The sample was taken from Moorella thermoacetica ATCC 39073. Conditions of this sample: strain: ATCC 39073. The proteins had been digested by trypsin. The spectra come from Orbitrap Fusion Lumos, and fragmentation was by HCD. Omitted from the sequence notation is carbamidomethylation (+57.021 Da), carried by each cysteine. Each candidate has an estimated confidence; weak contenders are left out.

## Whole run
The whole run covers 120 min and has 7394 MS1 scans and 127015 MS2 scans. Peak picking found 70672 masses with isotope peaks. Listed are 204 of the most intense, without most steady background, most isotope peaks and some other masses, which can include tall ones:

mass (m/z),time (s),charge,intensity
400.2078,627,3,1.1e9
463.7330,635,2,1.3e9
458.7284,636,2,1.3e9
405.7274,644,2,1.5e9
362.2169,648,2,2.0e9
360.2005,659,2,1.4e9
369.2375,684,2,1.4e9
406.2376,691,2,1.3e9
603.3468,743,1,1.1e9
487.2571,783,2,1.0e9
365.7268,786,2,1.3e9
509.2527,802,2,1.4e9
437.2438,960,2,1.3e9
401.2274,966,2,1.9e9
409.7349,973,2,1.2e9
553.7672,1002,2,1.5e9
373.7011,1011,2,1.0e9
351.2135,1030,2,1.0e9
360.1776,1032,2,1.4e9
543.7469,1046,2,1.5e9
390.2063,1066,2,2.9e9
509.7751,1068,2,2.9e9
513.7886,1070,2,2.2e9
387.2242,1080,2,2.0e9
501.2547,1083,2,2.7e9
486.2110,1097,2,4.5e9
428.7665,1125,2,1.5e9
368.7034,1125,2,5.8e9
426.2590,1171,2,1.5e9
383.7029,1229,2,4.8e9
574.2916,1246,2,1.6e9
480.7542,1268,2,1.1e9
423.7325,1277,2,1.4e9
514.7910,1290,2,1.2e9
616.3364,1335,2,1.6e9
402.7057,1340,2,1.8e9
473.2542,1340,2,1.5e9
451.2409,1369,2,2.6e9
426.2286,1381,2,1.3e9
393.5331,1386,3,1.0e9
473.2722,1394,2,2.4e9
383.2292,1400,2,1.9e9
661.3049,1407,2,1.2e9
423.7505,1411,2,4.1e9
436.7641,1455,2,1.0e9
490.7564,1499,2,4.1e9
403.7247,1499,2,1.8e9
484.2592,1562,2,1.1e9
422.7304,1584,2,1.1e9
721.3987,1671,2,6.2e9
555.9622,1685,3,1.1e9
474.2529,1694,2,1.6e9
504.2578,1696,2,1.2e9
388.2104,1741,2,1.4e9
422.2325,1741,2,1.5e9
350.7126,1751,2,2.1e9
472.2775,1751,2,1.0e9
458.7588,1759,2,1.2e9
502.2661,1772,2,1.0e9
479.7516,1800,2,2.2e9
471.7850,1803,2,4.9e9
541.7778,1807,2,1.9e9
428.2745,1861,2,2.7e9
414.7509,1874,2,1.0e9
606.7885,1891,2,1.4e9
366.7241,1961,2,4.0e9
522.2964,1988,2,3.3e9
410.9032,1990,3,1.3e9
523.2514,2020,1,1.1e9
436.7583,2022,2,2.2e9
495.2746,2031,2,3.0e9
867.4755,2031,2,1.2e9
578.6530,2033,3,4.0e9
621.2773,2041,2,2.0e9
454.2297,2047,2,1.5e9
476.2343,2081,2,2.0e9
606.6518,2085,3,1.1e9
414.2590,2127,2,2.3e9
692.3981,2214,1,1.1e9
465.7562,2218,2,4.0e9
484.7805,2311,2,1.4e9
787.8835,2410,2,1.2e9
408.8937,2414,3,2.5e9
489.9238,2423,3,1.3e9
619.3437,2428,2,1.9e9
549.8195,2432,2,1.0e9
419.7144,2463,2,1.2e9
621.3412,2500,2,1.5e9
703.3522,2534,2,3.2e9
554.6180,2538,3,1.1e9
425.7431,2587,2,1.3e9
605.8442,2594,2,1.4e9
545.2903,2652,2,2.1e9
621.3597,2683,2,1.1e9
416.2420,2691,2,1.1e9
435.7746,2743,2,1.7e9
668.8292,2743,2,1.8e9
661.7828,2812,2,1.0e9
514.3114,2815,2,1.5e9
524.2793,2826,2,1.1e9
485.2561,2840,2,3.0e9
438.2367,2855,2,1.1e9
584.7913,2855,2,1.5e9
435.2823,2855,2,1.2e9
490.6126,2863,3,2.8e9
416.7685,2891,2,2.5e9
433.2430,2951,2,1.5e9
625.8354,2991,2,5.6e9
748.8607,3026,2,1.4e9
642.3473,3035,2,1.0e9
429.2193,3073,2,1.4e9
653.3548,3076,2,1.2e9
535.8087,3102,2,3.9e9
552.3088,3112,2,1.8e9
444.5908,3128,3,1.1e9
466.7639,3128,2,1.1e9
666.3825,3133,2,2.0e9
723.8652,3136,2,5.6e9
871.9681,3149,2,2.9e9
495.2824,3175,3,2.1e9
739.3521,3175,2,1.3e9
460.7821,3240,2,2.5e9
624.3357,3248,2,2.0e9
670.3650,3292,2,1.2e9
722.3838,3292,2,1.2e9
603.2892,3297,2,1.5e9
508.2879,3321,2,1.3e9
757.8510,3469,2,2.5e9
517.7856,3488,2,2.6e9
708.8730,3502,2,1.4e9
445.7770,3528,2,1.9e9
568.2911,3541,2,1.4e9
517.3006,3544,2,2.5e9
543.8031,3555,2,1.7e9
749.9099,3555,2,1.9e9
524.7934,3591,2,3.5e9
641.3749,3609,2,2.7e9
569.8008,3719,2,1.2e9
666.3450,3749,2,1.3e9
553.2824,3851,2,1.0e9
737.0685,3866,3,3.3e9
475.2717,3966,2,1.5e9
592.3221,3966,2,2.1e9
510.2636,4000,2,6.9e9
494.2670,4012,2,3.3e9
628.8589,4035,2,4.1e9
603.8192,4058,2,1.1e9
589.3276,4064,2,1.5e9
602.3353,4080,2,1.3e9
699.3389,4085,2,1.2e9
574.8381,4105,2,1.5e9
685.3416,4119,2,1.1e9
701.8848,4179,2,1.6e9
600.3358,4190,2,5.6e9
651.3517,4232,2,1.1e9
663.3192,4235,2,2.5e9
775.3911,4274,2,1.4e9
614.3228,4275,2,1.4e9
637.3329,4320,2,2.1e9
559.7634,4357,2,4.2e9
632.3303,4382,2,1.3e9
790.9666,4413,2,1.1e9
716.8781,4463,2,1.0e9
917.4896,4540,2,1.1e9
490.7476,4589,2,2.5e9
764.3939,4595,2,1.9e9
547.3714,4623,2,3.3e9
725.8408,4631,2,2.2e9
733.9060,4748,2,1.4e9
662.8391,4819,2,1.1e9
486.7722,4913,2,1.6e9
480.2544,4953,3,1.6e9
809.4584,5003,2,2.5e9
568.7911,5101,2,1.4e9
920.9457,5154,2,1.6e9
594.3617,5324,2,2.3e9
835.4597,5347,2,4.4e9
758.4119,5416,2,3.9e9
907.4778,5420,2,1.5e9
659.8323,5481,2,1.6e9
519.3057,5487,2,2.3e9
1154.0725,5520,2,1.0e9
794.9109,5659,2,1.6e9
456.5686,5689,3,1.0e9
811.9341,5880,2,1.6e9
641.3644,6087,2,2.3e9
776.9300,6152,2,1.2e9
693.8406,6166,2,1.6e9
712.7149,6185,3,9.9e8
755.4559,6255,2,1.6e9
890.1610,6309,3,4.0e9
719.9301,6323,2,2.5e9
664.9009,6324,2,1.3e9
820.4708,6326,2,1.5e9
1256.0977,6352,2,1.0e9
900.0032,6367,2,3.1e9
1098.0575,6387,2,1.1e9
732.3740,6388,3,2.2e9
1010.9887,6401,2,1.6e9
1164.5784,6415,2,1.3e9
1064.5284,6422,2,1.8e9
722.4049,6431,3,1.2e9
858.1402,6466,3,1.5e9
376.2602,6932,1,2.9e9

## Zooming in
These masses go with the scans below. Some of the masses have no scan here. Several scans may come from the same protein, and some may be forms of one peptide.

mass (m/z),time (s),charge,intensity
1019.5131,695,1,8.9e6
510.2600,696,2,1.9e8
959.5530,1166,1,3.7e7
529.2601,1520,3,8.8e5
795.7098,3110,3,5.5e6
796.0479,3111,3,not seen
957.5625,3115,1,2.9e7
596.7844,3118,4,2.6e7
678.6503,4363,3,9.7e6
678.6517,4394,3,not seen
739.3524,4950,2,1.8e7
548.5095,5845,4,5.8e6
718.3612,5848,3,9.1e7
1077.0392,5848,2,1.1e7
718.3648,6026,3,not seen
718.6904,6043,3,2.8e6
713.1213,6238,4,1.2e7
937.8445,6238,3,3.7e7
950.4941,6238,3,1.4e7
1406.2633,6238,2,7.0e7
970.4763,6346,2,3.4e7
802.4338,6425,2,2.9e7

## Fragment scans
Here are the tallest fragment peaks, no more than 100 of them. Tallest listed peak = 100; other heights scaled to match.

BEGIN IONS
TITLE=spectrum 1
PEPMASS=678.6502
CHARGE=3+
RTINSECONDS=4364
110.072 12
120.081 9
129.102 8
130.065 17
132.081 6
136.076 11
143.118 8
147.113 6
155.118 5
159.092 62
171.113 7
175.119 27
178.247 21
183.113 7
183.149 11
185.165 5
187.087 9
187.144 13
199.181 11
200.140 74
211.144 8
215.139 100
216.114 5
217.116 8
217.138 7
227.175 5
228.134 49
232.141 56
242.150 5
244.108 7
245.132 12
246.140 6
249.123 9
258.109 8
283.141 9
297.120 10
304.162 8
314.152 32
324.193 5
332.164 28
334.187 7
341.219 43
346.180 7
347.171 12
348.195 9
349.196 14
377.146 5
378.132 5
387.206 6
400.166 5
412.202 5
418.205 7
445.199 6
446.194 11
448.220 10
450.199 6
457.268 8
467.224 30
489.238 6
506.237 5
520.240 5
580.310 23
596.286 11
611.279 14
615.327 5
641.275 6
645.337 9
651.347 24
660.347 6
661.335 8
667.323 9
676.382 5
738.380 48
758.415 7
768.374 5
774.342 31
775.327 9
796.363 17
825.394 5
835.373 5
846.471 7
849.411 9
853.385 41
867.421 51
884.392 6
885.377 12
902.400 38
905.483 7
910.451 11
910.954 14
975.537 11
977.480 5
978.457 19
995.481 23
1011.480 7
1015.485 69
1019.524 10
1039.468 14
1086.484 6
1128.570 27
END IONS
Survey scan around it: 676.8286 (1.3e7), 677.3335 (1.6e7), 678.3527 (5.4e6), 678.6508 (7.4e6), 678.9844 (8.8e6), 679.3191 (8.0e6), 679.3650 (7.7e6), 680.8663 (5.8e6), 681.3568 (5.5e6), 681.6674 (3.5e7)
Call: PVHFDAEGWQESAIYER
Match confidence: 0.99
From: 5-oxoprolinase (ATP-hydrolyzing) (Moth_1967, Q2RH24)
Annotation:
H immonium: 110.072
F immonium: 120.081
Y immonium: 136.076
W immonium: 159.092
y1: 175.119
internal AEG: 258.109
y2: 304.162
b3: 334.187
internal AIY: 348.195
y3-NH3: 450.199
y3: 467.224
y8-H2O^2: 489.238
b9^2: 520.240
y4: 580.310
b5: 596.286
y10-NH3^2: 611.279
y5: 651.347
b6: 667.323
y6: 738.380
a7: 768.374
b7: 796.363
a8: 825.394
b8-H2O: 835.373
y7-H2O: 849.411
b8: 853.385
y7: 867.421
y8-H2O: 977.480
y8-NH3: 978.457
y8: 995.481
b9: 1039.468

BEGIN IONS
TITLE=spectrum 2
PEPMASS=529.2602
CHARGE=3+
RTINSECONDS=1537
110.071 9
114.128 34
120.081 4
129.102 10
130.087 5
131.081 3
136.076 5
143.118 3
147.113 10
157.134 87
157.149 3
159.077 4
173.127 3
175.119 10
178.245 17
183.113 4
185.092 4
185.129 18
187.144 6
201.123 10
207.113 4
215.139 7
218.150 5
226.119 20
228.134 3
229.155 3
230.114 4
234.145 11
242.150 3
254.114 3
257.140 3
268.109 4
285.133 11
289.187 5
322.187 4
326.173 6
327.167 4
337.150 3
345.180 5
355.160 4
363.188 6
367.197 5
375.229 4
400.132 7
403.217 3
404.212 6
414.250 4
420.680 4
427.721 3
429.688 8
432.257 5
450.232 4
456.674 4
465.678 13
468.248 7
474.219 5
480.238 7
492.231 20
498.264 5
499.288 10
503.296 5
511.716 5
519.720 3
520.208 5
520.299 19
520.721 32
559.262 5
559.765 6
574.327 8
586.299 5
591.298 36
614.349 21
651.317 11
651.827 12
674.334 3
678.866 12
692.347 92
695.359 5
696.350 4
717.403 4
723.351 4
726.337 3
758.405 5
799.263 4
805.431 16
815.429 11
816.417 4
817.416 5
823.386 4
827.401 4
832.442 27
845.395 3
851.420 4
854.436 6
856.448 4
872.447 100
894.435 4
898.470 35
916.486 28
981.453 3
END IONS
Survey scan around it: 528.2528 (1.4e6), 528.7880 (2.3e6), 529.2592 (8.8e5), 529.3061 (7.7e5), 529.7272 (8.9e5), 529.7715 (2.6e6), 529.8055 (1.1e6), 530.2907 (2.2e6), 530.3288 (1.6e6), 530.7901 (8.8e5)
Call: FHALHEQHYTFR
Match confidence: 0.90
From: 5-oxoprolinase (ATP-hydrolyzing) (Moth_1967, Q2RH24)
Annotation:
H immonium: 110.071
F immonium: 120.081
Y immonium: 136.076
y1: 175.119
a2: 257.140
b2: 285.133
y2: 322.187
y11^3: 480.238
b8-NH3^2: 492.231
y8^2: 559.262
y8^2 M+1: 559.765
y4: 586.299
y10^2: 651.317
y5: 723.351
b7-H2O: 845.395
y6: 851.420

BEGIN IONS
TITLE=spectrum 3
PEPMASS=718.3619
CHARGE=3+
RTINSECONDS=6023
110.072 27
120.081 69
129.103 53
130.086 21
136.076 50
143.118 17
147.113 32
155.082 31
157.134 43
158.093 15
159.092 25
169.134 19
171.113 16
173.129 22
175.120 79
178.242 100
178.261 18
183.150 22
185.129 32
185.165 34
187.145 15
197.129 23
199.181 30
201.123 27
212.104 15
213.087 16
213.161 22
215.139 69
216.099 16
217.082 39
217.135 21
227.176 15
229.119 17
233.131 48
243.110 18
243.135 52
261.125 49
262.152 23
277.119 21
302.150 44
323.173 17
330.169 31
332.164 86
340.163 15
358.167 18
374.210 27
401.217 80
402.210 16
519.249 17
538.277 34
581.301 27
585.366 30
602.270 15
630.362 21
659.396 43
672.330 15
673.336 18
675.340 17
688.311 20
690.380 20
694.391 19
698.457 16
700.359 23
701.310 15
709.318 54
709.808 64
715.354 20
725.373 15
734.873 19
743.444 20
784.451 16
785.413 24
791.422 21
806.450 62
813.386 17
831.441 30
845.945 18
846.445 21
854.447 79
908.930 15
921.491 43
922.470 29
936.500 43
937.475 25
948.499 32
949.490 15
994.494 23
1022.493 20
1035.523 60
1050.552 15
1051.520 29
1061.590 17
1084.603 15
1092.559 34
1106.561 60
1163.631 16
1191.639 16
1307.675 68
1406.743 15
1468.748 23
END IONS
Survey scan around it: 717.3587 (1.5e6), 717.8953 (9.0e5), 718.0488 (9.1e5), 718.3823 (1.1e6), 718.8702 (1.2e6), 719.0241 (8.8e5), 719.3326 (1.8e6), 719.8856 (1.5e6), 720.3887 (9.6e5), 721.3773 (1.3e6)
Call: LEDSQIEFVNFHLTTFGR
Match confidence: 0.90
From: 5-oxoprolinase (ATP-hydrolyzing) (Moth_1967, Q2RH24)
Annotation:
H immonium: 110.072
F immonium: 120.081
y1-NH3: 158.093
y1: 175.120
a2: 215.139
b2: 243.135
a3: 330.169
b3: 358.167
y9-NH3^2: 538.277
y5: 581.301
y6: 694.391
y12-H2O^2: 725.373
y7: 831.441
y14-H2O^2: 845.945
y14-NH3^2: 846.445
y9: 1092.559
y10: 1191.639
Further peaks fit a co-eluting peptide: ALM[Oxidation]IPGFVGSNIEGVLHPER, charge 3, m/z 718.05; its peaks: b2 185.129, b3 332.164, y3 401.217, y12 1307.675, y13 1406.743

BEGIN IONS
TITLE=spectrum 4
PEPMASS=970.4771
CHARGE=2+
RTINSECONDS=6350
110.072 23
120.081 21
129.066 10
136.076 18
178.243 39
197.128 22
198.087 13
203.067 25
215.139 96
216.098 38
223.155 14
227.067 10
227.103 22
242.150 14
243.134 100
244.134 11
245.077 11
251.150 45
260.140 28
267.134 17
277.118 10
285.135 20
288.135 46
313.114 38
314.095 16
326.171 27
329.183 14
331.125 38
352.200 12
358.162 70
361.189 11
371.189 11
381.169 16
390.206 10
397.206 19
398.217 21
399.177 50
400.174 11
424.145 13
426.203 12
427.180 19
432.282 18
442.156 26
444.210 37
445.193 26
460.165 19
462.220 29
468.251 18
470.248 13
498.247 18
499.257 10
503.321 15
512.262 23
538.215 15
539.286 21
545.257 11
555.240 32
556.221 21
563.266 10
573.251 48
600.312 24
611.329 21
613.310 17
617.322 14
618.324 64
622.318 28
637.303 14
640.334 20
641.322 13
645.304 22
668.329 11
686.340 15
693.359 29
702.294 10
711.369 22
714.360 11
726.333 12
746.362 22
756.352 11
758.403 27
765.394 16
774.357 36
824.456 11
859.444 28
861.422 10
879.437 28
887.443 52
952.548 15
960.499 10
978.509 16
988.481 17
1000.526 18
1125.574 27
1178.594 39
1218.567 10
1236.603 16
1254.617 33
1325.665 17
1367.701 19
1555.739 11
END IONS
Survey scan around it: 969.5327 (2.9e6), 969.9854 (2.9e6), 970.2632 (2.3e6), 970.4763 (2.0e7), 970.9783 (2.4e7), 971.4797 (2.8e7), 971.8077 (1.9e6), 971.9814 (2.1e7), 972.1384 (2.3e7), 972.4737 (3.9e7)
Compared with scan 3, this peptide measures about 213.12 Da lighter. Shared peaks include that scan's b2 and b3. Moved by the same mass: that scan's y7 to 618.324 (y5 here), y9 to 879.437 (y7 here), y10 to 978.509 (y8 here).
Call: LEDSQIEFVNFHLTTF
Match confidence: 0.99
From: 5-oxoprolinase (ATP-hydrolyzing) (Moth_1967, Q2RH24)
Annotation:
H immonium: 110.072
F immonium: 120.081
a2: 215.139
b2: 243.134
y2: 267.134
internal DSQ-H2O: 313.114
internal SQI: 329.183
internal DSQ: 331.125
internal HLT: 352.200
b3: 358.162
internal FVN: 361.189
internal IEF: 390.206
internal FHL: 398.217
internal NFH: 399.177
b4-H2O: 427.180
internal DSQI: 444.210
b4: 445.193
internal EDSQ: 460.165
internal VNFH: 498.247
internal NFHL: 512.262
a5: 545.257
b5-H2O: 555.240
b5-NH3: 556.221
b5: 573.251
y5-H2O: 600.312
y5: 618.324
b6-H2O: 668.329
b6: 686.340
y6: 765.394
y7-H2O: 861.422
y7: 879.437
y8-H2O: 960.499
y8: 978.509
y9: 1125.574
y10-H2O: 1236.603
y10: 1254.617
y11: 1367.701
b13-NH3: 1555.739

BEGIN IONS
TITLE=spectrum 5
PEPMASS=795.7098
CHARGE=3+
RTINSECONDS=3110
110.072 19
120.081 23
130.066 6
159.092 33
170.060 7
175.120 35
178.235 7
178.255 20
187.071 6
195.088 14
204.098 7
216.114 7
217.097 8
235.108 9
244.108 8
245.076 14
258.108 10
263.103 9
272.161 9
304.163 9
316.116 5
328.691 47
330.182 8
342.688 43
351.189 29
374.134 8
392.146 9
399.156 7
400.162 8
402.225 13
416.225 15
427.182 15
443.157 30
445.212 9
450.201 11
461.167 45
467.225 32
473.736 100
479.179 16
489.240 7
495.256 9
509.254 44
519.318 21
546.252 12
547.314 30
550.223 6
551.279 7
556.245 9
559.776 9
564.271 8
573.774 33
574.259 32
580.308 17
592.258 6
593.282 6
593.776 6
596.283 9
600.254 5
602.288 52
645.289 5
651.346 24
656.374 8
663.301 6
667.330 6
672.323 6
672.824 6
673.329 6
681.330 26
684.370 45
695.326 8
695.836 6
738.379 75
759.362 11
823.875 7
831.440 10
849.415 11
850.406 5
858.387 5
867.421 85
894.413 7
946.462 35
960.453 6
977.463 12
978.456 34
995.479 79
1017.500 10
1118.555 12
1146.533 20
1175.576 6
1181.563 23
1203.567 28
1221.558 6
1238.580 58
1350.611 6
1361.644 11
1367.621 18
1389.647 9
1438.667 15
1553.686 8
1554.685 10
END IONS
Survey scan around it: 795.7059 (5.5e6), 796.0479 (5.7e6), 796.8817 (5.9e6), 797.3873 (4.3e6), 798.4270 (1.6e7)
Call: GHRPVHFDAEGWQESAIYER with an M+1 precursor
Match confidence: 0.99
From: 5-oxoprolinase (ATP-hydrolyzing) (Moth_1967, Q2RH24)
Annotation:
H immonium: 110.072
F immonium: 120.081
W immonium: 159.092
y1: 175.120
internal DA: 187.071
b2: 195.088
b4-NH3^2: 216.114
internal FD-CO: 235.108
internal GW: 244.108
internal QE: 258.108
internal FD: 263.103
internal SAI: 272.161
y2: 304.163
internal DAE: 316.116
b6^2: 342.688
b3: 351.189
internal HFD: 400.162
b7^2: 416.225
y3-NH3: 450.201
y3: 467.225
b8^2: 473.736
y8-H2O^2: 489.240
b9^2: 509.254
a5: 519.318
b5: 547.314
b10^2: 573.774
y4: 580.308
b11-H2O^2: 593.282
b11-NH3^2: 593.776
internal PVHFD: 596.283
b11^2: 602.288
y5: 651.346
a6: 656.374
b6: 684.370
b12^2: 695.326
y6: 738.379
b13^2: 759.362
b14^2: 823.875
b7: 831.440
y7-H2O: 849.415
b15-H2O^2: 858.387
y7: 867.421
b8: 946.462
y8-H2O: 977.463
y8-NH3: 978.456
y8: 995.479
b9: 1017.500
a10: 1118.555
b10: 1146.533
a11: 1175.576
y9: 1181.563
b11: 1203.567
y10-NH3: 1221.558
y10: 1238.580
y11-NH3: 1350.611
a12: 1361.644
y11: 1367.621
b12: 1389.647
y12: 1438.667
y13: 1553.686
y13 M+1: 1554.685

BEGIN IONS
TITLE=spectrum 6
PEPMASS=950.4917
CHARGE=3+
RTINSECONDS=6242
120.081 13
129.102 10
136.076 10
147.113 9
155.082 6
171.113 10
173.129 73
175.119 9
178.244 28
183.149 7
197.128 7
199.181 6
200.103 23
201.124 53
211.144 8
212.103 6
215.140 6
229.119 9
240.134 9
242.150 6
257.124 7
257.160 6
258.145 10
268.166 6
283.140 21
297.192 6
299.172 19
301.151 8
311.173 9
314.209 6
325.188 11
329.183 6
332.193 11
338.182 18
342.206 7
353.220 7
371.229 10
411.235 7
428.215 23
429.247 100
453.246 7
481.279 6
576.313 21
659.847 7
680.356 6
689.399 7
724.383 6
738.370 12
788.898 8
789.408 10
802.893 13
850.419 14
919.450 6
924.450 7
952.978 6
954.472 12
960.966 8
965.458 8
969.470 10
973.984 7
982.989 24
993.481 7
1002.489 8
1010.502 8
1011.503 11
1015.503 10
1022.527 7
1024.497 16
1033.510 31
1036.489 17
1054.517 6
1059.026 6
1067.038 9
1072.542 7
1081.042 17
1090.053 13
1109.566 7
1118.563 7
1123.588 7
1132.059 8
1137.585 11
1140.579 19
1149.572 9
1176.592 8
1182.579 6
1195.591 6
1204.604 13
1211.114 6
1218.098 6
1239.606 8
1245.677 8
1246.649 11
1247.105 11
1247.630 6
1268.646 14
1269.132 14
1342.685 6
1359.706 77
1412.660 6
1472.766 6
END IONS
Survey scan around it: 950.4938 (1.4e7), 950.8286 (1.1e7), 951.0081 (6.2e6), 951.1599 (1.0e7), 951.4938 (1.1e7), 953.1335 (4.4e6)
Call: SLLGAGATITGPAVVEEPASSTLLFPGQK plus a calcium ion in place of two protons (+37.947 Da), site not determined
Match confidence: 0.90
From: 5-oxoprolinase (ATP-hydrolyzing) (Moth_1967, Q2RH24)
Annotation:
F immonium: 120.081
y1-H2O: 129.102
y1: 147.113
internal GP: 155.082
internal LG: 171.113
a2: 173.129
internal TI-H2O: 197.128
internal AGA: 200.103
b2: 201.124
internal TI: 215.140
internal VE: 229.119
internal LGA: 242.150
internal GAGA: 257.124
y2-H2O: 257.160
y2-NH3: 258.145
internal PAV: 268.166
internal PGQ: 283.140
internal LGAG: 299.172
internal AGAT: 301.151
b3: 314.209
internal GPAV: 325.188
y3: 332.193
b4-H2O: 353.220
b4: 371.229
y4-H2O: 411.235
y4: 429.247
b6-H2O: 481.279
y5: 576.313
y6: 689.399
y18^2: 954.472
y19-H2O^2: 973.984
y19^2: 982.989
y20-H2O^2: 1024.497
y20^2: 1033.510
y21-H2O^2: 1081.042
y21^2: 1090.053
y22-NH3^2: 1132.059
y22^2: 1140.579
y24-H2O^2: 1195.591
y24^2: 1204.604
y12: 1245.677
y26^2: 1268.646
y13: 1412.660

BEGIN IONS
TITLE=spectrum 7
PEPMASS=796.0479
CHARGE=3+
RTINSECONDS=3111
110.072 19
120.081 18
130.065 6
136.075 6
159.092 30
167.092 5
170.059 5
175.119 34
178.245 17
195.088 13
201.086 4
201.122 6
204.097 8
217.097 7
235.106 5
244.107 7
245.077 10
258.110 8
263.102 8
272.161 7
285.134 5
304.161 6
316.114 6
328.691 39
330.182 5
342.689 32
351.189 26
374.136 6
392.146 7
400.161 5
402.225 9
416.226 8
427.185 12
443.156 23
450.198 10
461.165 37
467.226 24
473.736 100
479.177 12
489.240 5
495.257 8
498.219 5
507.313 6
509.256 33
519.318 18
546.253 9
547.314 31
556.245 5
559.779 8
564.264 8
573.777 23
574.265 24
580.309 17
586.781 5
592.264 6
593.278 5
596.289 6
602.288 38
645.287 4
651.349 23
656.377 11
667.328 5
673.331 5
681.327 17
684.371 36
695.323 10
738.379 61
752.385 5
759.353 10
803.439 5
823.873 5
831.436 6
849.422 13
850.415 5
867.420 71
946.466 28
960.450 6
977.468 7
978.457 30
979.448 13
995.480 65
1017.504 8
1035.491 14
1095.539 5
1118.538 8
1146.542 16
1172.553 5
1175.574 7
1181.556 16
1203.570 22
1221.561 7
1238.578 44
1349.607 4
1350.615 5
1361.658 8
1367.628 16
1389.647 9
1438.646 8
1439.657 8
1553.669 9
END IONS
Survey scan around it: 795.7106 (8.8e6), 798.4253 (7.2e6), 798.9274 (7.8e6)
Call: GHRPVHFDAEGWQESAIYER with an M+2 precursor
Match confidence: 0.99
From: 5-oxoprolinase (ATP-hydrolyzing) (Moth_1967, Q2RH24)
Annotation:
H immonium: 110.072
F immonium: 120.081
Y immonium: 136.075
W immonium: 159.092
a2: 167.092
y1: 175.119
b2: 195.088
internal AE: 201.086
internal FD-CO: 235.106
internal GW: 244.107
internal QE: 258.110
internal FD: 263.102
internal SAI: 272.161
internal HF: 285.134
y2: 304.161
internal DAE: 316.114
b6^2: 342.689
b3: 351.189
internal HFD: 400.161
b7^2: 416.226
y3-NH3: 450.198
y3: 467.226
b8^2: 473.736
y8-H2O^2: 489.240
b9^2: 509.256
a5: 519.318
b5: 547.314
b10^2: 573.777
y4: 580.309
b11-H2O^2: 593.278
b11^2: 602.288
y5: 651.349
a6: 656.377
b6: 684.371
b12^2: 695.323
y6: 738.379
b13^2: 759.353
a7: 803.439
b14^2: 823.873
b7: 831.436
y7-H2O: 849.422
y7: 867.420
b8: 946.466
y8-H2O: 977.468
y8-NH3: 978.457
y8: 995.480
b9: 1017.504
b10: 1146.542
a11: 1175.574
y9: 1181.556
b11: 1203.570
y10-NH3: 1221.561
y10: 1238.578
y11-H2O: 1349.607
y11-NH3: 1350.615
a12: 1361.658
y11: 1367.628
b12: 1389.647
y12: 1438.646
y12 M+1: 1439.657
y13: 1553.669

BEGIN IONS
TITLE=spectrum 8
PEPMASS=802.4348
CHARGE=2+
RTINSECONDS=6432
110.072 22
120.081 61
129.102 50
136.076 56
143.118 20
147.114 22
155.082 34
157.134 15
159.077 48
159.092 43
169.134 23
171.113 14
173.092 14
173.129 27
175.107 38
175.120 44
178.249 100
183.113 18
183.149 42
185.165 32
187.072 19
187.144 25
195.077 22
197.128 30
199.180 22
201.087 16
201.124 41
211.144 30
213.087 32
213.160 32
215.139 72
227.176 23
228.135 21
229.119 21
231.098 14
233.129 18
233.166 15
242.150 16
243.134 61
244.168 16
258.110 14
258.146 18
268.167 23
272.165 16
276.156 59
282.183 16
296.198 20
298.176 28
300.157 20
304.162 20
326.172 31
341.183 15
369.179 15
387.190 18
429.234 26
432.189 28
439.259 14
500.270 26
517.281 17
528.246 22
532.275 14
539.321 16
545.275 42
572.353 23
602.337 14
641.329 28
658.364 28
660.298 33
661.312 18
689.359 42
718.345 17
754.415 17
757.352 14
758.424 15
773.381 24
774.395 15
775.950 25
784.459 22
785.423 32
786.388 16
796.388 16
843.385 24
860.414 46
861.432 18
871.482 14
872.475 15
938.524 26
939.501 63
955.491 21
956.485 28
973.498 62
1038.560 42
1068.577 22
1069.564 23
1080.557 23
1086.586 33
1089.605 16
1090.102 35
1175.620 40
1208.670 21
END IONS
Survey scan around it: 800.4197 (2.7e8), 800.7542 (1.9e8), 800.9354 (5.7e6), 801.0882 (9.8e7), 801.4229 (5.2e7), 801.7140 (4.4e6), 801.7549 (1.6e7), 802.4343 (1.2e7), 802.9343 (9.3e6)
Call: LTVDPYGNLIIETGV
Match confidence: 0.99
From: 5-oxoprolinase (ATP-hydrolyzing) (Moth_1967, Q2RH24)
Annotation:
Y immonium: 136.076
y2: 175.107
a2: 187.144
b2-H2O: 197.128
b2: 215.139
y3-H2O: 258.146
y3: 276.156
b3-H2O: 296.198
y4-H2O: 387.190
b4: 429.234
internal PYGN: 432.189
y5-H2O: 500.270
internal PYGNL: 545.275
b8-NH3: 843.385
b8: 860.414
b9-H2O: 955.491
b9: 973.498
b10-H2O: 1068.577
b10-NH3: 1069.564
b10: 1086.586
y11: 1175.620

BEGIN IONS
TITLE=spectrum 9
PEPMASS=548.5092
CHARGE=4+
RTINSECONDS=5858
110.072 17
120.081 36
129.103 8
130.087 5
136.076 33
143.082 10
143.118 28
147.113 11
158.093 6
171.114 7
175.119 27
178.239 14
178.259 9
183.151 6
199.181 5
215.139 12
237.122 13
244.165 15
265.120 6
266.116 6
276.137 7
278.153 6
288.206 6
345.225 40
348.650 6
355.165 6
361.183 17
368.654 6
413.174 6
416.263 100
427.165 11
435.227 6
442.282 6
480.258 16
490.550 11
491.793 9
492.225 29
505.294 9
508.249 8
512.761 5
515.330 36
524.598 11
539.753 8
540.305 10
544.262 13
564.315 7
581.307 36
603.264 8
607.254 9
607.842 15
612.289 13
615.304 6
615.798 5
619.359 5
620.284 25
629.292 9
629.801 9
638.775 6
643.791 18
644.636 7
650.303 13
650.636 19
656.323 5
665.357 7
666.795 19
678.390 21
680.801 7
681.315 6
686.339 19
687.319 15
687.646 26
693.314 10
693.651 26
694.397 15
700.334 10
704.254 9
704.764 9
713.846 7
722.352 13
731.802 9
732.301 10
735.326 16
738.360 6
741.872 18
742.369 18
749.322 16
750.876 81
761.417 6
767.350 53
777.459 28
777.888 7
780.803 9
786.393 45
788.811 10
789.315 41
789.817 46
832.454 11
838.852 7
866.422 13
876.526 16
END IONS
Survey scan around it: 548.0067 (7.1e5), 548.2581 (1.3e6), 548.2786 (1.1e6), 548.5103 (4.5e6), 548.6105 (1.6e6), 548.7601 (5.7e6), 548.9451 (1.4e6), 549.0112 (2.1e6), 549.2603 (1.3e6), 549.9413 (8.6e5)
Call: LEDSQIEFVNFHLTTFGR, carrying a calcium ion in place of two protons (+37.947 Da) at an undetermined site
Match confidence: 0.40
Alternative assignments: something else, 0.60
From: 5-oxoprolinase (ATP-hydrolyzing) (Moth_1967, Q2RH24), if the peptide is right
Annotation:
H immonium: 110.072
F immonium: 120.081
y1-NH3: 158.093
y1: 175.119
a2: 215.139
y4: 480.258
y5: 581.307
y16^3: 650.303
y16^3 M+1: 650.636
b6: 686.339
y17^3: 693.314
y6: 694.397
b12^2: 749.322

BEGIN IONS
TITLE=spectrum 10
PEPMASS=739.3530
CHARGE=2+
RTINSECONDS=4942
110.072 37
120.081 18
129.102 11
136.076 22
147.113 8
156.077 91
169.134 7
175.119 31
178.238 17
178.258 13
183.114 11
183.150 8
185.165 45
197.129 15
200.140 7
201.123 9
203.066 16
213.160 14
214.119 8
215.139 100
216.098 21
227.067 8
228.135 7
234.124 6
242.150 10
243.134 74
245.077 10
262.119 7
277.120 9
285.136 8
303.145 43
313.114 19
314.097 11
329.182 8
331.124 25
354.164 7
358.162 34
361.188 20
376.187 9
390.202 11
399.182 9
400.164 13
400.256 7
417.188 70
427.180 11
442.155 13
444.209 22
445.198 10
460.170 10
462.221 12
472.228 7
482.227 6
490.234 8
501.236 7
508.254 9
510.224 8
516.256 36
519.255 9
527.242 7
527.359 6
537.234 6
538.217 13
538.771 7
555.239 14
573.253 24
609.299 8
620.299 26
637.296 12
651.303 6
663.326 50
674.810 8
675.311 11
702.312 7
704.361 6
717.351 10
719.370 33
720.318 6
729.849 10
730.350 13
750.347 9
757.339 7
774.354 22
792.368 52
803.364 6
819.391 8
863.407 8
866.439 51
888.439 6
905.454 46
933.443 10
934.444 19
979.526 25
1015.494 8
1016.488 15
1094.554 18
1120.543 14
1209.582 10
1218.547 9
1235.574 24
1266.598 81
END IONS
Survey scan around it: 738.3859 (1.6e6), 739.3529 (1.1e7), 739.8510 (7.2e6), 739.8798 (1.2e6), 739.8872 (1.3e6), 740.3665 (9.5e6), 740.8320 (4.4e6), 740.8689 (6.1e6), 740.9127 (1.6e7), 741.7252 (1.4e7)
Against scan 4, this peptide measures about 462.25 Da lighter. Shared peaks include scan 4's b2, b3, b4 and b5. Shifted by that mass: that scan's y5 to 156.077 (y1 here), y6 to 303.145 (y2 here), y7 to 417.188 (y3 here), y8 to 516.256 (y4 here), y9 to 663.326 (y5 here).
Call: LEDSQIEFVNFH
Match confidence: 0.99
From: 5-oxoprolinase (ATP-hydrolyzing) (Moth_1967, Q2RH24)
Annotation:
H immonium: 110.072
F immonium: 120.081
y1: 156.077
internal DS: 203.066
internal VN: 214.119
a2: 215.139
internal SQ: 216.098
internal ED-H2O: 227.067
internal NF-CO: 234.124
internal QI: 242.150
b2: 243.134
internal ED: 245.077
internal NF: 262.119
internal EF: 277.120
y2-H2O: 285.136
y2: 303.145
internal DSQ-H2O: 313.114
internal SQI: 329.182
internal DSQ: 331.124
b3: 358.162
internal FVN: 361.188
internal EFV: 376.187
internal IEF: 390.202
y3-NH3: 400.164
y3: 417.188
b4-H2O: 427.180
internal DSQI: 444.209
b4: 445.198
internal EDSQ: 460.170
internal EFVN: 490.234
y8-H2O^2: 508.254
y4: 516.256
b5-H2O: 555.239
b5: 573.253
y5: 663.326
parent-H2O^2: 730.350
y6-H2O: 774.354
y6: 792.368
y7: 905.454
y8-H2O: 1015.494
y8-NH3: 1016.488
y9: 1120.543
y10-NH3: 1218.547
y10: 1235.574

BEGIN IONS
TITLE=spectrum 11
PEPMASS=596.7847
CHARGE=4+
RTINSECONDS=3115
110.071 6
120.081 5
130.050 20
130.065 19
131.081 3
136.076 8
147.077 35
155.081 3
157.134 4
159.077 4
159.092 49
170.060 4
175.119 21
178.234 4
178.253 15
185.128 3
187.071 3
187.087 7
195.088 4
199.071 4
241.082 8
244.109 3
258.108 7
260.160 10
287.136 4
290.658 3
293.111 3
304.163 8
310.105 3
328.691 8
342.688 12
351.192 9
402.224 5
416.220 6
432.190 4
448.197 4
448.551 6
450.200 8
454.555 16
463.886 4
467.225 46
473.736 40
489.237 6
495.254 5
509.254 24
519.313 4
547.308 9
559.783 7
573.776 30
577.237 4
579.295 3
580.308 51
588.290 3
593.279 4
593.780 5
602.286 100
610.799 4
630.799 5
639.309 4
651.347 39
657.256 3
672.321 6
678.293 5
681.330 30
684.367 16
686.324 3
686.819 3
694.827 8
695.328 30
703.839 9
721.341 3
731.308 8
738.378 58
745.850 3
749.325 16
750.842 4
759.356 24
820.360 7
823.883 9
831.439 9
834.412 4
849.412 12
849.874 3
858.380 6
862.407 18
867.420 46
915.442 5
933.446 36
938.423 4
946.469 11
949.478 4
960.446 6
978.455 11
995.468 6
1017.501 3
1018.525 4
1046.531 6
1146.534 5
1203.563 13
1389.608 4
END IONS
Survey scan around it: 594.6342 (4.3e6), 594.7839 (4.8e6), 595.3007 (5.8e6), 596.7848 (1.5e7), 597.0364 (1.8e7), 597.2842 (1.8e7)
Against scan 1, the neutral mass is about 350.18 Da heavier. The peaks in common include that scan's y1, y2, y3, y4, y5, y6 and y7. Shifted by that mass: that scan's b3 to 684.367 (b6 here), b5 to 946.469 (b8 here), b6 to 1017.501 (b9 here), b7 to 1146.534 (b10 here), b8 to 1203.563 (b11 here).
Call: GHRPVHFDAEGWQESAIYER
Match confidence: 0.99
From: 5-oxoprolinase (ATP-hydrolyzing) (Moth_1967, Q2RH24)
Annotation:
H immonium: 110.071
F immonium: 120.081
internal SA-CO: 131.081
Y immonium: 136.076
internal AI-CO: 157.134
internal SA: 159.077
W immonium: 159.092
y1: 175.119
internal AI: 185.128
internal DA: 187.071
b2: 195.088
internal GW: 244.109
internal QE: 258.108
y2-NH3: 287.136
y4^2: 290.658
internal YE: 293.111
y2: 304.163
b6^2: 342.688
b3: 351.192
b7^2: 416.220
y3-NH3: 450.200
b12^3: 463.886
y3: 467.225
b8^2: 473.736
y8-H2O^2: 489.237
b9^2: 509.254
a5: 519.313
b5: 547.308
b10^2: 573.776
y4: 580.308
b11-H2O^2: 593.279
b11-H2O^2 M+1: 593.780
b11^2: 602.286
y5: 651.347
b6: 684.367
b12-H2O^2: 686.324
b12-NH3^2: 686.819
b12^2: 695.328
y6: 738.378
b13-NH3^2: 750.842
b13^2: 759.356
b14^2: 823.883
b7: 831.439
y7-H2O: 849.412
b15-H2O^2: 858.380
y7: 867.420
b8: 946.469
y8-NH3: 978.455
b9: 1017.501
b10: 1146.534
b11: 1203.563

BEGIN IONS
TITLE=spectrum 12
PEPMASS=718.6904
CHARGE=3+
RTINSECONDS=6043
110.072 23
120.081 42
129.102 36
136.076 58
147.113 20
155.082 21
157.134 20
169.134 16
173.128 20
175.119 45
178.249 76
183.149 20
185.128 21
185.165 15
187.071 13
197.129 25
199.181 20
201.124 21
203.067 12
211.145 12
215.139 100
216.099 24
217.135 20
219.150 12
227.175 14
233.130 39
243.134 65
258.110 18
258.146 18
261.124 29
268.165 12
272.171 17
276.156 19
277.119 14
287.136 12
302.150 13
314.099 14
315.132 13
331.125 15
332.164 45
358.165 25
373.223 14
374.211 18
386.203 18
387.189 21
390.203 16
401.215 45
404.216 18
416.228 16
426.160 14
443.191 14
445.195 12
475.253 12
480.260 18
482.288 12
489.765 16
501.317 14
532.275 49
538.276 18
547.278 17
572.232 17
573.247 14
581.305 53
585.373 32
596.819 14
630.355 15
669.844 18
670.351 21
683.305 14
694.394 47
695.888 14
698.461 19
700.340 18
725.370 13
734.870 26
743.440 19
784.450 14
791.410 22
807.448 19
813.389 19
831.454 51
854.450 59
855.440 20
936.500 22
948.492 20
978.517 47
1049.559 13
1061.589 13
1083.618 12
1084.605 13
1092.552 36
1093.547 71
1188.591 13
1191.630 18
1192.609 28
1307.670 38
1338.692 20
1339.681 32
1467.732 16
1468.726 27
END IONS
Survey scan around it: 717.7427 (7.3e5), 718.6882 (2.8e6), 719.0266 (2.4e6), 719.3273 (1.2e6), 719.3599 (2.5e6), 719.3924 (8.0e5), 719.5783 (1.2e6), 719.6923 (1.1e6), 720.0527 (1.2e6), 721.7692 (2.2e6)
Compared with scan 3, the neutral mass is about 0.99 Da heavier. Shared peaks include that scan's b2, b3, y1, y5, y6 and y7. Moved by the same mass: that scan's y9 to 1093.547, y10 to 1192.609.
Call: LEDSQIEFVN[Deamidated]FHLTTFGR
Match confidence: 0.99
From: 5-oxoprolinase (ATP-hydrolyzing) (Moth_1967, Q2RH24)
Annotation:
H immonium: 110.072
F immonium: 120.081
y1: 175.119
a2: 215.139
b2: 243.134
internal DSQ: 331.125
b3: 358.165
internal IEF: 390.203
y7^2: 416.228
b4: 445.195
y4: 480.260
y8^2: 489.765
y9-H2O^2: 538.276
y9^2: 547.278
b5: 573.247
y5: 581.305
y10^2: 596.819
y11^2: 670.351
y6: 694.394
y12^2: 734.870
y13^2: 791.410
y7: 831.454
y14^2: 855.440
y8: 978.517
y9: 1093.547
y10: 1192.609
y11: 1339.681
y12: 1468.726

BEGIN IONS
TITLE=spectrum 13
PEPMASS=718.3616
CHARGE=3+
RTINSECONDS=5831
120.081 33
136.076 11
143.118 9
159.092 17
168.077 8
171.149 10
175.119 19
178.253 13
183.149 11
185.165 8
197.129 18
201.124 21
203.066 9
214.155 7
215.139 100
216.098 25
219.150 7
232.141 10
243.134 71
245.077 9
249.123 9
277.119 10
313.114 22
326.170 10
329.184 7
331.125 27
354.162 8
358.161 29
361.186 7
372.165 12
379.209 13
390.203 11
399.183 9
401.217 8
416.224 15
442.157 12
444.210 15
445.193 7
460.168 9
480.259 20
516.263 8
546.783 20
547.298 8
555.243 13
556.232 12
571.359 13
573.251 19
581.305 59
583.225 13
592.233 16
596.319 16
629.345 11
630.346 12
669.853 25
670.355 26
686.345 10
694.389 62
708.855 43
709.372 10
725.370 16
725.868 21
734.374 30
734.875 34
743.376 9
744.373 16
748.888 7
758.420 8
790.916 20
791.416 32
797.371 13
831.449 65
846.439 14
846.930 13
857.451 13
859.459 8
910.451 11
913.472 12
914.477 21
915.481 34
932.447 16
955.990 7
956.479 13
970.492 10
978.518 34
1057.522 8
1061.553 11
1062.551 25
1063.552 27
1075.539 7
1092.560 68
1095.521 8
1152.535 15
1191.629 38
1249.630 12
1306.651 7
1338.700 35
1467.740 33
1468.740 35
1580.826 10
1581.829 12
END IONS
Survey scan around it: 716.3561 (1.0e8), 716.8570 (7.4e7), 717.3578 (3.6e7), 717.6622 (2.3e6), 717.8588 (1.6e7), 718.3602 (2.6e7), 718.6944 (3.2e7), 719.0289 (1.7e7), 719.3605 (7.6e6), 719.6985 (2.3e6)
The same precursor as scan 3, but 3 min earlier. The peaks in common include scan 3's b2, b3, y1, y5, y6, y7, y9 and y10.
Call: LEDSQIEFVNFHLTTFGR
Match confidence: 0.99
From: 5-oxoprolinase (ATP-hydrolyzing) (Moth_1967, Q2RH24)
Annotation:
F immonium: 120.081
y1: 175.119
internal DS: 203.066
a2: 215.139
internal SQ: 216.098
y2: 232.141
b2: 243.134
internal ED: 245.077
internal TF: 249.123
internal EF: 277.119
internal DSQ-H2O: 313.114
internal SQI: 329.184
internal DSQ: 331.125
b3: 358.161
internal FVN: 361.186
y3: 379.209
internal IEF: 390.203
y7^2: 416.224
internal DSQI: 444.210
b4: 445.193
internal EDSQ: 460.168
y4: 480.259
y9^2: 546.783
b5-H2O: 555.243
b5: 573.251
y5: 581.305
y10^2: 596.319
y11^2: 669.853
y11^2 M+1: 670.355
y6: 694.389
y12-H2O^2: 725.370
y12-H2O^2 M+1: 725.868
y12^2: 734.374
y12^2 M+1: 734.875
y13^2: 790.916
y13^2 M+1: 791.416
b7-H2O: 797.371
y7: 831.449
y14-NH3^2: 846.439
y8: 978.518
y9-NH3: 1075.539
y9: 1092.560
y10: 1191.629
y11: 1338.700
y12: 1467.740
y12 M+1: 1468.740
y13: 1580.826
y13 M+1: 1581.829

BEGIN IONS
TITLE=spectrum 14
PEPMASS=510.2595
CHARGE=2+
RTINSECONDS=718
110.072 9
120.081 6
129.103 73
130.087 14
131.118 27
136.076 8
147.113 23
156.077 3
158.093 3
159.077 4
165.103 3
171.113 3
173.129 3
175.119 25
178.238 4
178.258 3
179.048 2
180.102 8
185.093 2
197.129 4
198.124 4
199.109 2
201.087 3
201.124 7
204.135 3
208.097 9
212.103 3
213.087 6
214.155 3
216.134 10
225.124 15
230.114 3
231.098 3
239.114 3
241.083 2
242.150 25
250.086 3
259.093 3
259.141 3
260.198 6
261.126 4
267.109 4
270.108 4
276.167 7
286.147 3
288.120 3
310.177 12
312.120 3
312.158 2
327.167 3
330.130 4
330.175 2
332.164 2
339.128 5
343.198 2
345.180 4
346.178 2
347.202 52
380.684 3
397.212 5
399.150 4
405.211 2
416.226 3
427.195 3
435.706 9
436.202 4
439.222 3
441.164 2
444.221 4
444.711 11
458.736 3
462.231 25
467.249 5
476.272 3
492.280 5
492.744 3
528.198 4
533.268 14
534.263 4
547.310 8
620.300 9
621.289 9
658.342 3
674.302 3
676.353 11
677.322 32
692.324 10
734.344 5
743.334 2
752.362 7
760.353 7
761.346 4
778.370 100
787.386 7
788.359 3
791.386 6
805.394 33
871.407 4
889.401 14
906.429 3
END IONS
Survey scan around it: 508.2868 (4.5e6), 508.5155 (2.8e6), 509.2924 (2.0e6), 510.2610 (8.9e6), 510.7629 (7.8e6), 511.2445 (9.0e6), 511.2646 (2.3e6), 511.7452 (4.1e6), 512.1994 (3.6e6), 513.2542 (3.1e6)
Call: LQTGSADATR
Match confidence: 0.99
From: 5-oxoprolinase (ATP-hydrolyzing) (Moth_1967, Q2RH24)
Annotation:
y1-NH3: 158.093
internal TG: 159.077
y1: 175.119
internal QT-H2O: 212.103
a2: 214.155
b2-NH3: 225.124
internal QT: 230.114
b2: 242.150
y2-NH3: 259.141
internal DAT-H2O: 270.108
y2: 276.167
internal DAT: 288.120
y3-NH3: 330.175
b3: 343.198
y3: 347.202
y8-H2O^2: 380.684
y4-H2O: 444.221
y9-H2O^2: 444.711
y4: 462.231
y5: 533.268
y6: 620.300
y7: 677.322
y8-H2O: 760.353
y8-NH3: 761.346
y8: 778.370
y9-NH3: 889.401
y9: 906.429
Further peaks fit a co-eluting peptide: ETVASEETR, charge 2, m/z 511.24; its peaks: b2 231.098, y3 405.211, y5 621.289, y6 692.324, y7 791.386

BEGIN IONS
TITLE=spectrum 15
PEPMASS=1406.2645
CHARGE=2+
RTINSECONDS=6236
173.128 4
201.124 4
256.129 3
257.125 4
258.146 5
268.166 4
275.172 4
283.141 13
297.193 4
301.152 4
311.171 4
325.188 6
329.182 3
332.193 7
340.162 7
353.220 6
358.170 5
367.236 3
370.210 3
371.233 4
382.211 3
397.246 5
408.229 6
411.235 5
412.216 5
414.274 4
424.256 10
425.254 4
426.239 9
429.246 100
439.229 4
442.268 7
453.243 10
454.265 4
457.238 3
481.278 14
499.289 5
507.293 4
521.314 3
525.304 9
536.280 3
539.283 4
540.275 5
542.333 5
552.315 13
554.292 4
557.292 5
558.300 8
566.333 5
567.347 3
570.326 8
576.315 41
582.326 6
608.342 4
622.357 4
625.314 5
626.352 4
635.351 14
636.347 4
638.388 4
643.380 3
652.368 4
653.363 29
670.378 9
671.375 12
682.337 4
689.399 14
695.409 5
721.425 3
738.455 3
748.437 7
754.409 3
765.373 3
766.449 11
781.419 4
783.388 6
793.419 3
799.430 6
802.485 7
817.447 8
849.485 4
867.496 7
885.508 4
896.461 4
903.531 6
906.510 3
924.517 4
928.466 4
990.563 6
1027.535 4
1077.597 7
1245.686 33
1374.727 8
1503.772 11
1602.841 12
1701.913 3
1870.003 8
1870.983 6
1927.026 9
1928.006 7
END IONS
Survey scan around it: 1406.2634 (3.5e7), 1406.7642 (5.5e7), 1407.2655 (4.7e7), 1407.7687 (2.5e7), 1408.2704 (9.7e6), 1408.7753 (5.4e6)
Compared with scan 6, this peptide measures about 37.94 Da lighter. Shared peaks include scan 6's b2, b4, y3, y4, y5, y6 and y12. Shifted by that mass: scan 6's y13 to 1374.727.
Call: SLLGAGATITGPAVVEEPASSTLLFPGQK
Match confidence: 0.99
From: 5-oxoprolinase (ATP-hydrolyzing) (Moth_1967, Q2RH24)
Annotation:
a2: 173.128
b2: 201.124
internal TGP: 256.129
internal GAGA: 257.125
y2-NH3: 258.146
internal PAV: 268.166
y2: 275.172
internal PGQ: 283.141
internal AGAT: 301.152
internal GPAV: 325.188
y3: 332.193
b4-H2O: 353.220
internal PAVV: 367.236
b4: 371.233
y4-H2O: 411.235
y4-NH3: 412.216
a5: 414.274
b5-H2O: 424.256
y4: 429.246
b5: 442.268
b6-H2O: 481.278
b6: 499.289
a7: 542.333
b7-H2O: 552.315
internal PASSTL: 557.292
b7: 570.326
y5: 576.315
a8: 643.380
b8-H2O: 653.363
b8: 671.375
y6: 689.399
b9-H2O: 766.449
y7: 802.485
b10-H2O: 867.496
b10: 885.508
y8: 903.531
b11-H2O: 924.517
y9: 990.563
y10: 1077.597
y12: 1245.686
y13: 1374.727
y14: 1503.772
y15: 1602.841
y16: 1701.913
y18: 1870.003
y19: 1927.026

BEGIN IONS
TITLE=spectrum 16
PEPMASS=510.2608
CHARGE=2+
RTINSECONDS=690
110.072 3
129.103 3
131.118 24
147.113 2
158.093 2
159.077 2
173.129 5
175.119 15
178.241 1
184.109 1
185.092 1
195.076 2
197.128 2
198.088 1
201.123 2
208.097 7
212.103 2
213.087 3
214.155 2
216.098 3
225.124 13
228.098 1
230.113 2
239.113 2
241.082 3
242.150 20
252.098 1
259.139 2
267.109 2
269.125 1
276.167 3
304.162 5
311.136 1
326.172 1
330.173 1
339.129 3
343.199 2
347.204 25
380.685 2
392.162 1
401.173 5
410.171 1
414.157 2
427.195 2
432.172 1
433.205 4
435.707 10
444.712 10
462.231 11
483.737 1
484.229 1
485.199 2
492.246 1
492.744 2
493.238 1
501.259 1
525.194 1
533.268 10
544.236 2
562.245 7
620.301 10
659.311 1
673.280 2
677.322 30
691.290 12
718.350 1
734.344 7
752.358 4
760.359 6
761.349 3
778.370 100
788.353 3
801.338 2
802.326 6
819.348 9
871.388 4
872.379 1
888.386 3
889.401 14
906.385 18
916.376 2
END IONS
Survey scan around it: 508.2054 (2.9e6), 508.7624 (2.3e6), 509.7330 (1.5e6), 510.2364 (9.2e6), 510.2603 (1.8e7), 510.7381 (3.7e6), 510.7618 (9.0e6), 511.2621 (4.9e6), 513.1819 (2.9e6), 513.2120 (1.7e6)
Same precursor as scan 14 and at about the same time. Shared peaks include that scan's y1, y2, y3, y4, y5, y6, y7 and y8.
Call: LQTGSADATR
Match confidence: 0.99
From: 5-oxoprolinase (ATP-hydrolyzing) (Moth_1967, Q2RH24)
Annotation:
y1-NH3: 158.093
internal TG: 159.077
y1: 175.119
internal GSA-H2O: 198.088
internal QT-H2O: 212.103
a2: 214.155
internal GSA: 216.098
b2-NH3: 225.124
internal QT: 230.113
b2: 242.150
y2-NH3: 259.139
y2: 276.167
b3-NH3: 326.172
b3: 343.199
y3: 347.204
y8-H2O^2: 380.685
y9-H2O^2: 444.712
y4: 462.231
parent-H2O^2: 501.259
y5: 533.268
y6: 620.301
y7-H2O: 659.311
y7: 677.322
y8-H2O: 760.359
y8-NH3: 761.349
y8: 778.370
y9-NH3: 889.401
Further peaks fit a co-eluting peptide: LSQEEEER, charge 2, m/z 510.24; its peaks: b2 201.123, y2 304.162, y3 433.205, y4 562.245, y5 691.290, y6 819.348, y7 906.385

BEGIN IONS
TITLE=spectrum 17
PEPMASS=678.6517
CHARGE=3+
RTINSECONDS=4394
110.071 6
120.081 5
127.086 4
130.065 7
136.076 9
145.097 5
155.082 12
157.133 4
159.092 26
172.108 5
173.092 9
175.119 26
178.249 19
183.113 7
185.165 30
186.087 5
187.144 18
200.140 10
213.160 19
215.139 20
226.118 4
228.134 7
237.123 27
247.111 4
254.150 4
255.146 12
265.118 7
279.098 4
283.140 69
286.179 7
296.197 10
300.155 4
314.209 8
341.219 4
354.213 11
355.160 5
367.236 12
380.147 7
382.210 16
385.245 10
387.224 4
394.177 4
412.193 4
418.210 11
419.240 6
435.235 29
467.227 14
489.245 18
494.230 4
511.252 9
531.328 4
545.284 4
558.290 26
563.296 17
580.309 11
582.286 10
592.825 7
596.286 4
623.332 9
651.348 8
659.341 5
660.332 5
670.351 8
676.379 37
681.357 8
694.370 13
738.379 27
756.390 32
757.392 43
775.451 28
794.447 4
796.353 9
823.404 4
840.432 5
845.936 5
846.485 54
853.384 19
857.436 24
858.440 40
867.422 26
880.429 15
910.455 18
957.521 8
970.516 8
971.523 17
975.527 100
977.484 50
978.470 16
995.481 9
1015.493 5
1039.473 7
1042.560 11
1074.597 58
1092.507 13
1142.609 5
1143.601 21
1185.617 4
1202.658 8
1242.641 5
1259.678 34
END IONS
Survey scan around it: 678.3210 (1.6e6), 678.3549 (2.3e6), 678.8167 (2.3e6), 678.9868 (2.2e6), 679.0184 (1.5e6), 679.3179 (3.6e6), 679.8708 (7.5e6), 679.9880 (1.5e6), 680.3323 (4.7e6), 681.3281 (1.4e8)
Same precursor as scan 1 and at about the same time. The peaks in common include that scan's b9, y1, y3, y4, y5, y6, y7 and y8.
Call: PVHFDAEGWQESAIYER
Match confidence: 0.99
From: 5-oxoprolinase (ATP-hydrolyzing) (Moth_1967, Q2RH24)
Annotation:
H immonium: 110.071
F immonium: 120.081
Y immonium: 136.076
W immonium: 159.092
y1: 175.119
y3: 467.227
y8-H2O^2: 489.245
y4: 580.309
y9-H2O^2: 582.286
b5: 596.286
y5: 651.348
y6: 738.379
b8: 853.384
y7: 867.422
y8: 995.481
b9: 1039.473

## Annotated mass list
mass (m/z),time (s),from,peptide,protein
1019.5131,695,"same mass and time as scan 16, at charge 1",LQTGSADATR,5-oxoprolinase (ATP-hydrolyzing) (Q2RH24)
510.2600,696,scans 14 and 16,LQTGSADATR,5-oxoprolinase (ATP-hydrolyzing) (Q2RH24)
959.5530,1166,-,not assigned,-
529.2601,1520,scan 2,FHALHEQHYTFR,5-oxoprolinase (ATP-hydrolyzing) (Q2RH24)
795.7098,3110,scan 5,GHRPVHFDAEGWQESAIYER with an M+1 precursor,5-oxoprolinase (ATP-hydrolyzing) (Q2RH24)
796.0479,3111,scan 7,GHRPVHFDAEGWQESAIYER with an M+2 precursor,5-oxoprolinase (ATP-hydrolyzing) (Q2RH24)
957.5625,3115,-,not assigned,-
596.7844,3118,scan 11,GHRPVHFDAEGWQESAIYER,5-oxoprolinase (ATP-hydrolyzing) (Q2RH24)
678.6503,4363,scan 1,PVHFDAEGWQESAIYER,5-oxoprolinase (ATP-hydrolyzing) (Q2RH24)
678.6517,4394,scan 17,PVHFDAEGWQESAIYER,5-oxoprolinase (ATP-hydrolyzing) (Q2RH24)
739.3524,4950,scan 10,LEDSQIEFVNFH,5-oxoprolinase (ATP-hydrolyzing) (Q2RH24)
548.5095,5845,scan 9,"LEDSQIEFVNFHLTTFGR and a calcium ion in place of two protons (+37.947 Da), position not fixed by the fragments (only a guess)","5-oxoprolinase (ATP-hydrolyzing) (Q2RH24), if the peptide is right"
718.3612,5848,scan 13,LEDSQIEFVNFHLTTFGR,5-oxoprolinase (ATP-hydrolyzing) (Q2RH24)
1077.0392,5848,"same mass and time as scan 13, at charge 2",LEDSQIEFVNFHLTTFGR,5-oxoprolinase (ATP-hydrolyzing) (Q2RH24)
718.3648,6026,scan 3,LEDSQIEFVNFHLTTFGR,5-oxoprolinase (ATP-hydrolyzing) (Q2RH24)
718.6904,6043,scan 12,LEDSQIEFVN[Deamidated]FHLTTFGR,5-oxoprolinase (ATP-hydrolyzing) (Q2RH24)
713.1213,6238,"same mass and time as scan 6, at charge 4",SLLGAGATITGPAVVEEPASSTLLFPGQK with a calcium ion in place of two protons (+37.947 Da) (unlocalised),5-oxoprolinase (ATP-hydrolyzing) (Q2RH24)
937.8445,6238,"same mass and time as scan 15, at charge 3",SLLGAGATITGPAVVEEPASSTLLFPGQK,5-oxoprolinase (ATP-hydrolyzing) (Q2RH24)
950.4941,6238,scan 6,SLLGAGATITGPAVVEEPASSTLLFPGQK with a calcium ion in place of two protons (+37.947 Da) (unlocalised),5-oxoprolinase (ATP-hydrolyzing) (Q2RH24)
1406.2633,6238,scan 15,SLLGAGATITGPAVVEEPASSTLLFPGQK,5-oxoprolinase (ATP-hydrolyzing) (Q2RH24)
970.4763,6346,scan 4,LEDSQIEFVNFHLTTF,5-oxoprolinase (ATP-hydrolyzing) (Q2RH24)
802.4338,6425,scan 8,LTVDPYGNLIIETGV,5-oxoprolinase (ATP-hydrolyzing) (Q2RH24)

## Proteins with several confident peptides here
- Scans 1, 2, 3, 4, 5, 6, 7, 8, 10, 11, 12, 13, 14, 15, 16 and 17: 9 peptides of 5-oxoprolinase (ATP-hydrolyzing) (Moth_1967, Q2RH24). These scans cover residues 569-598, 607-616 and 620-683 of its 683 residues. Scan 9 may belong here too.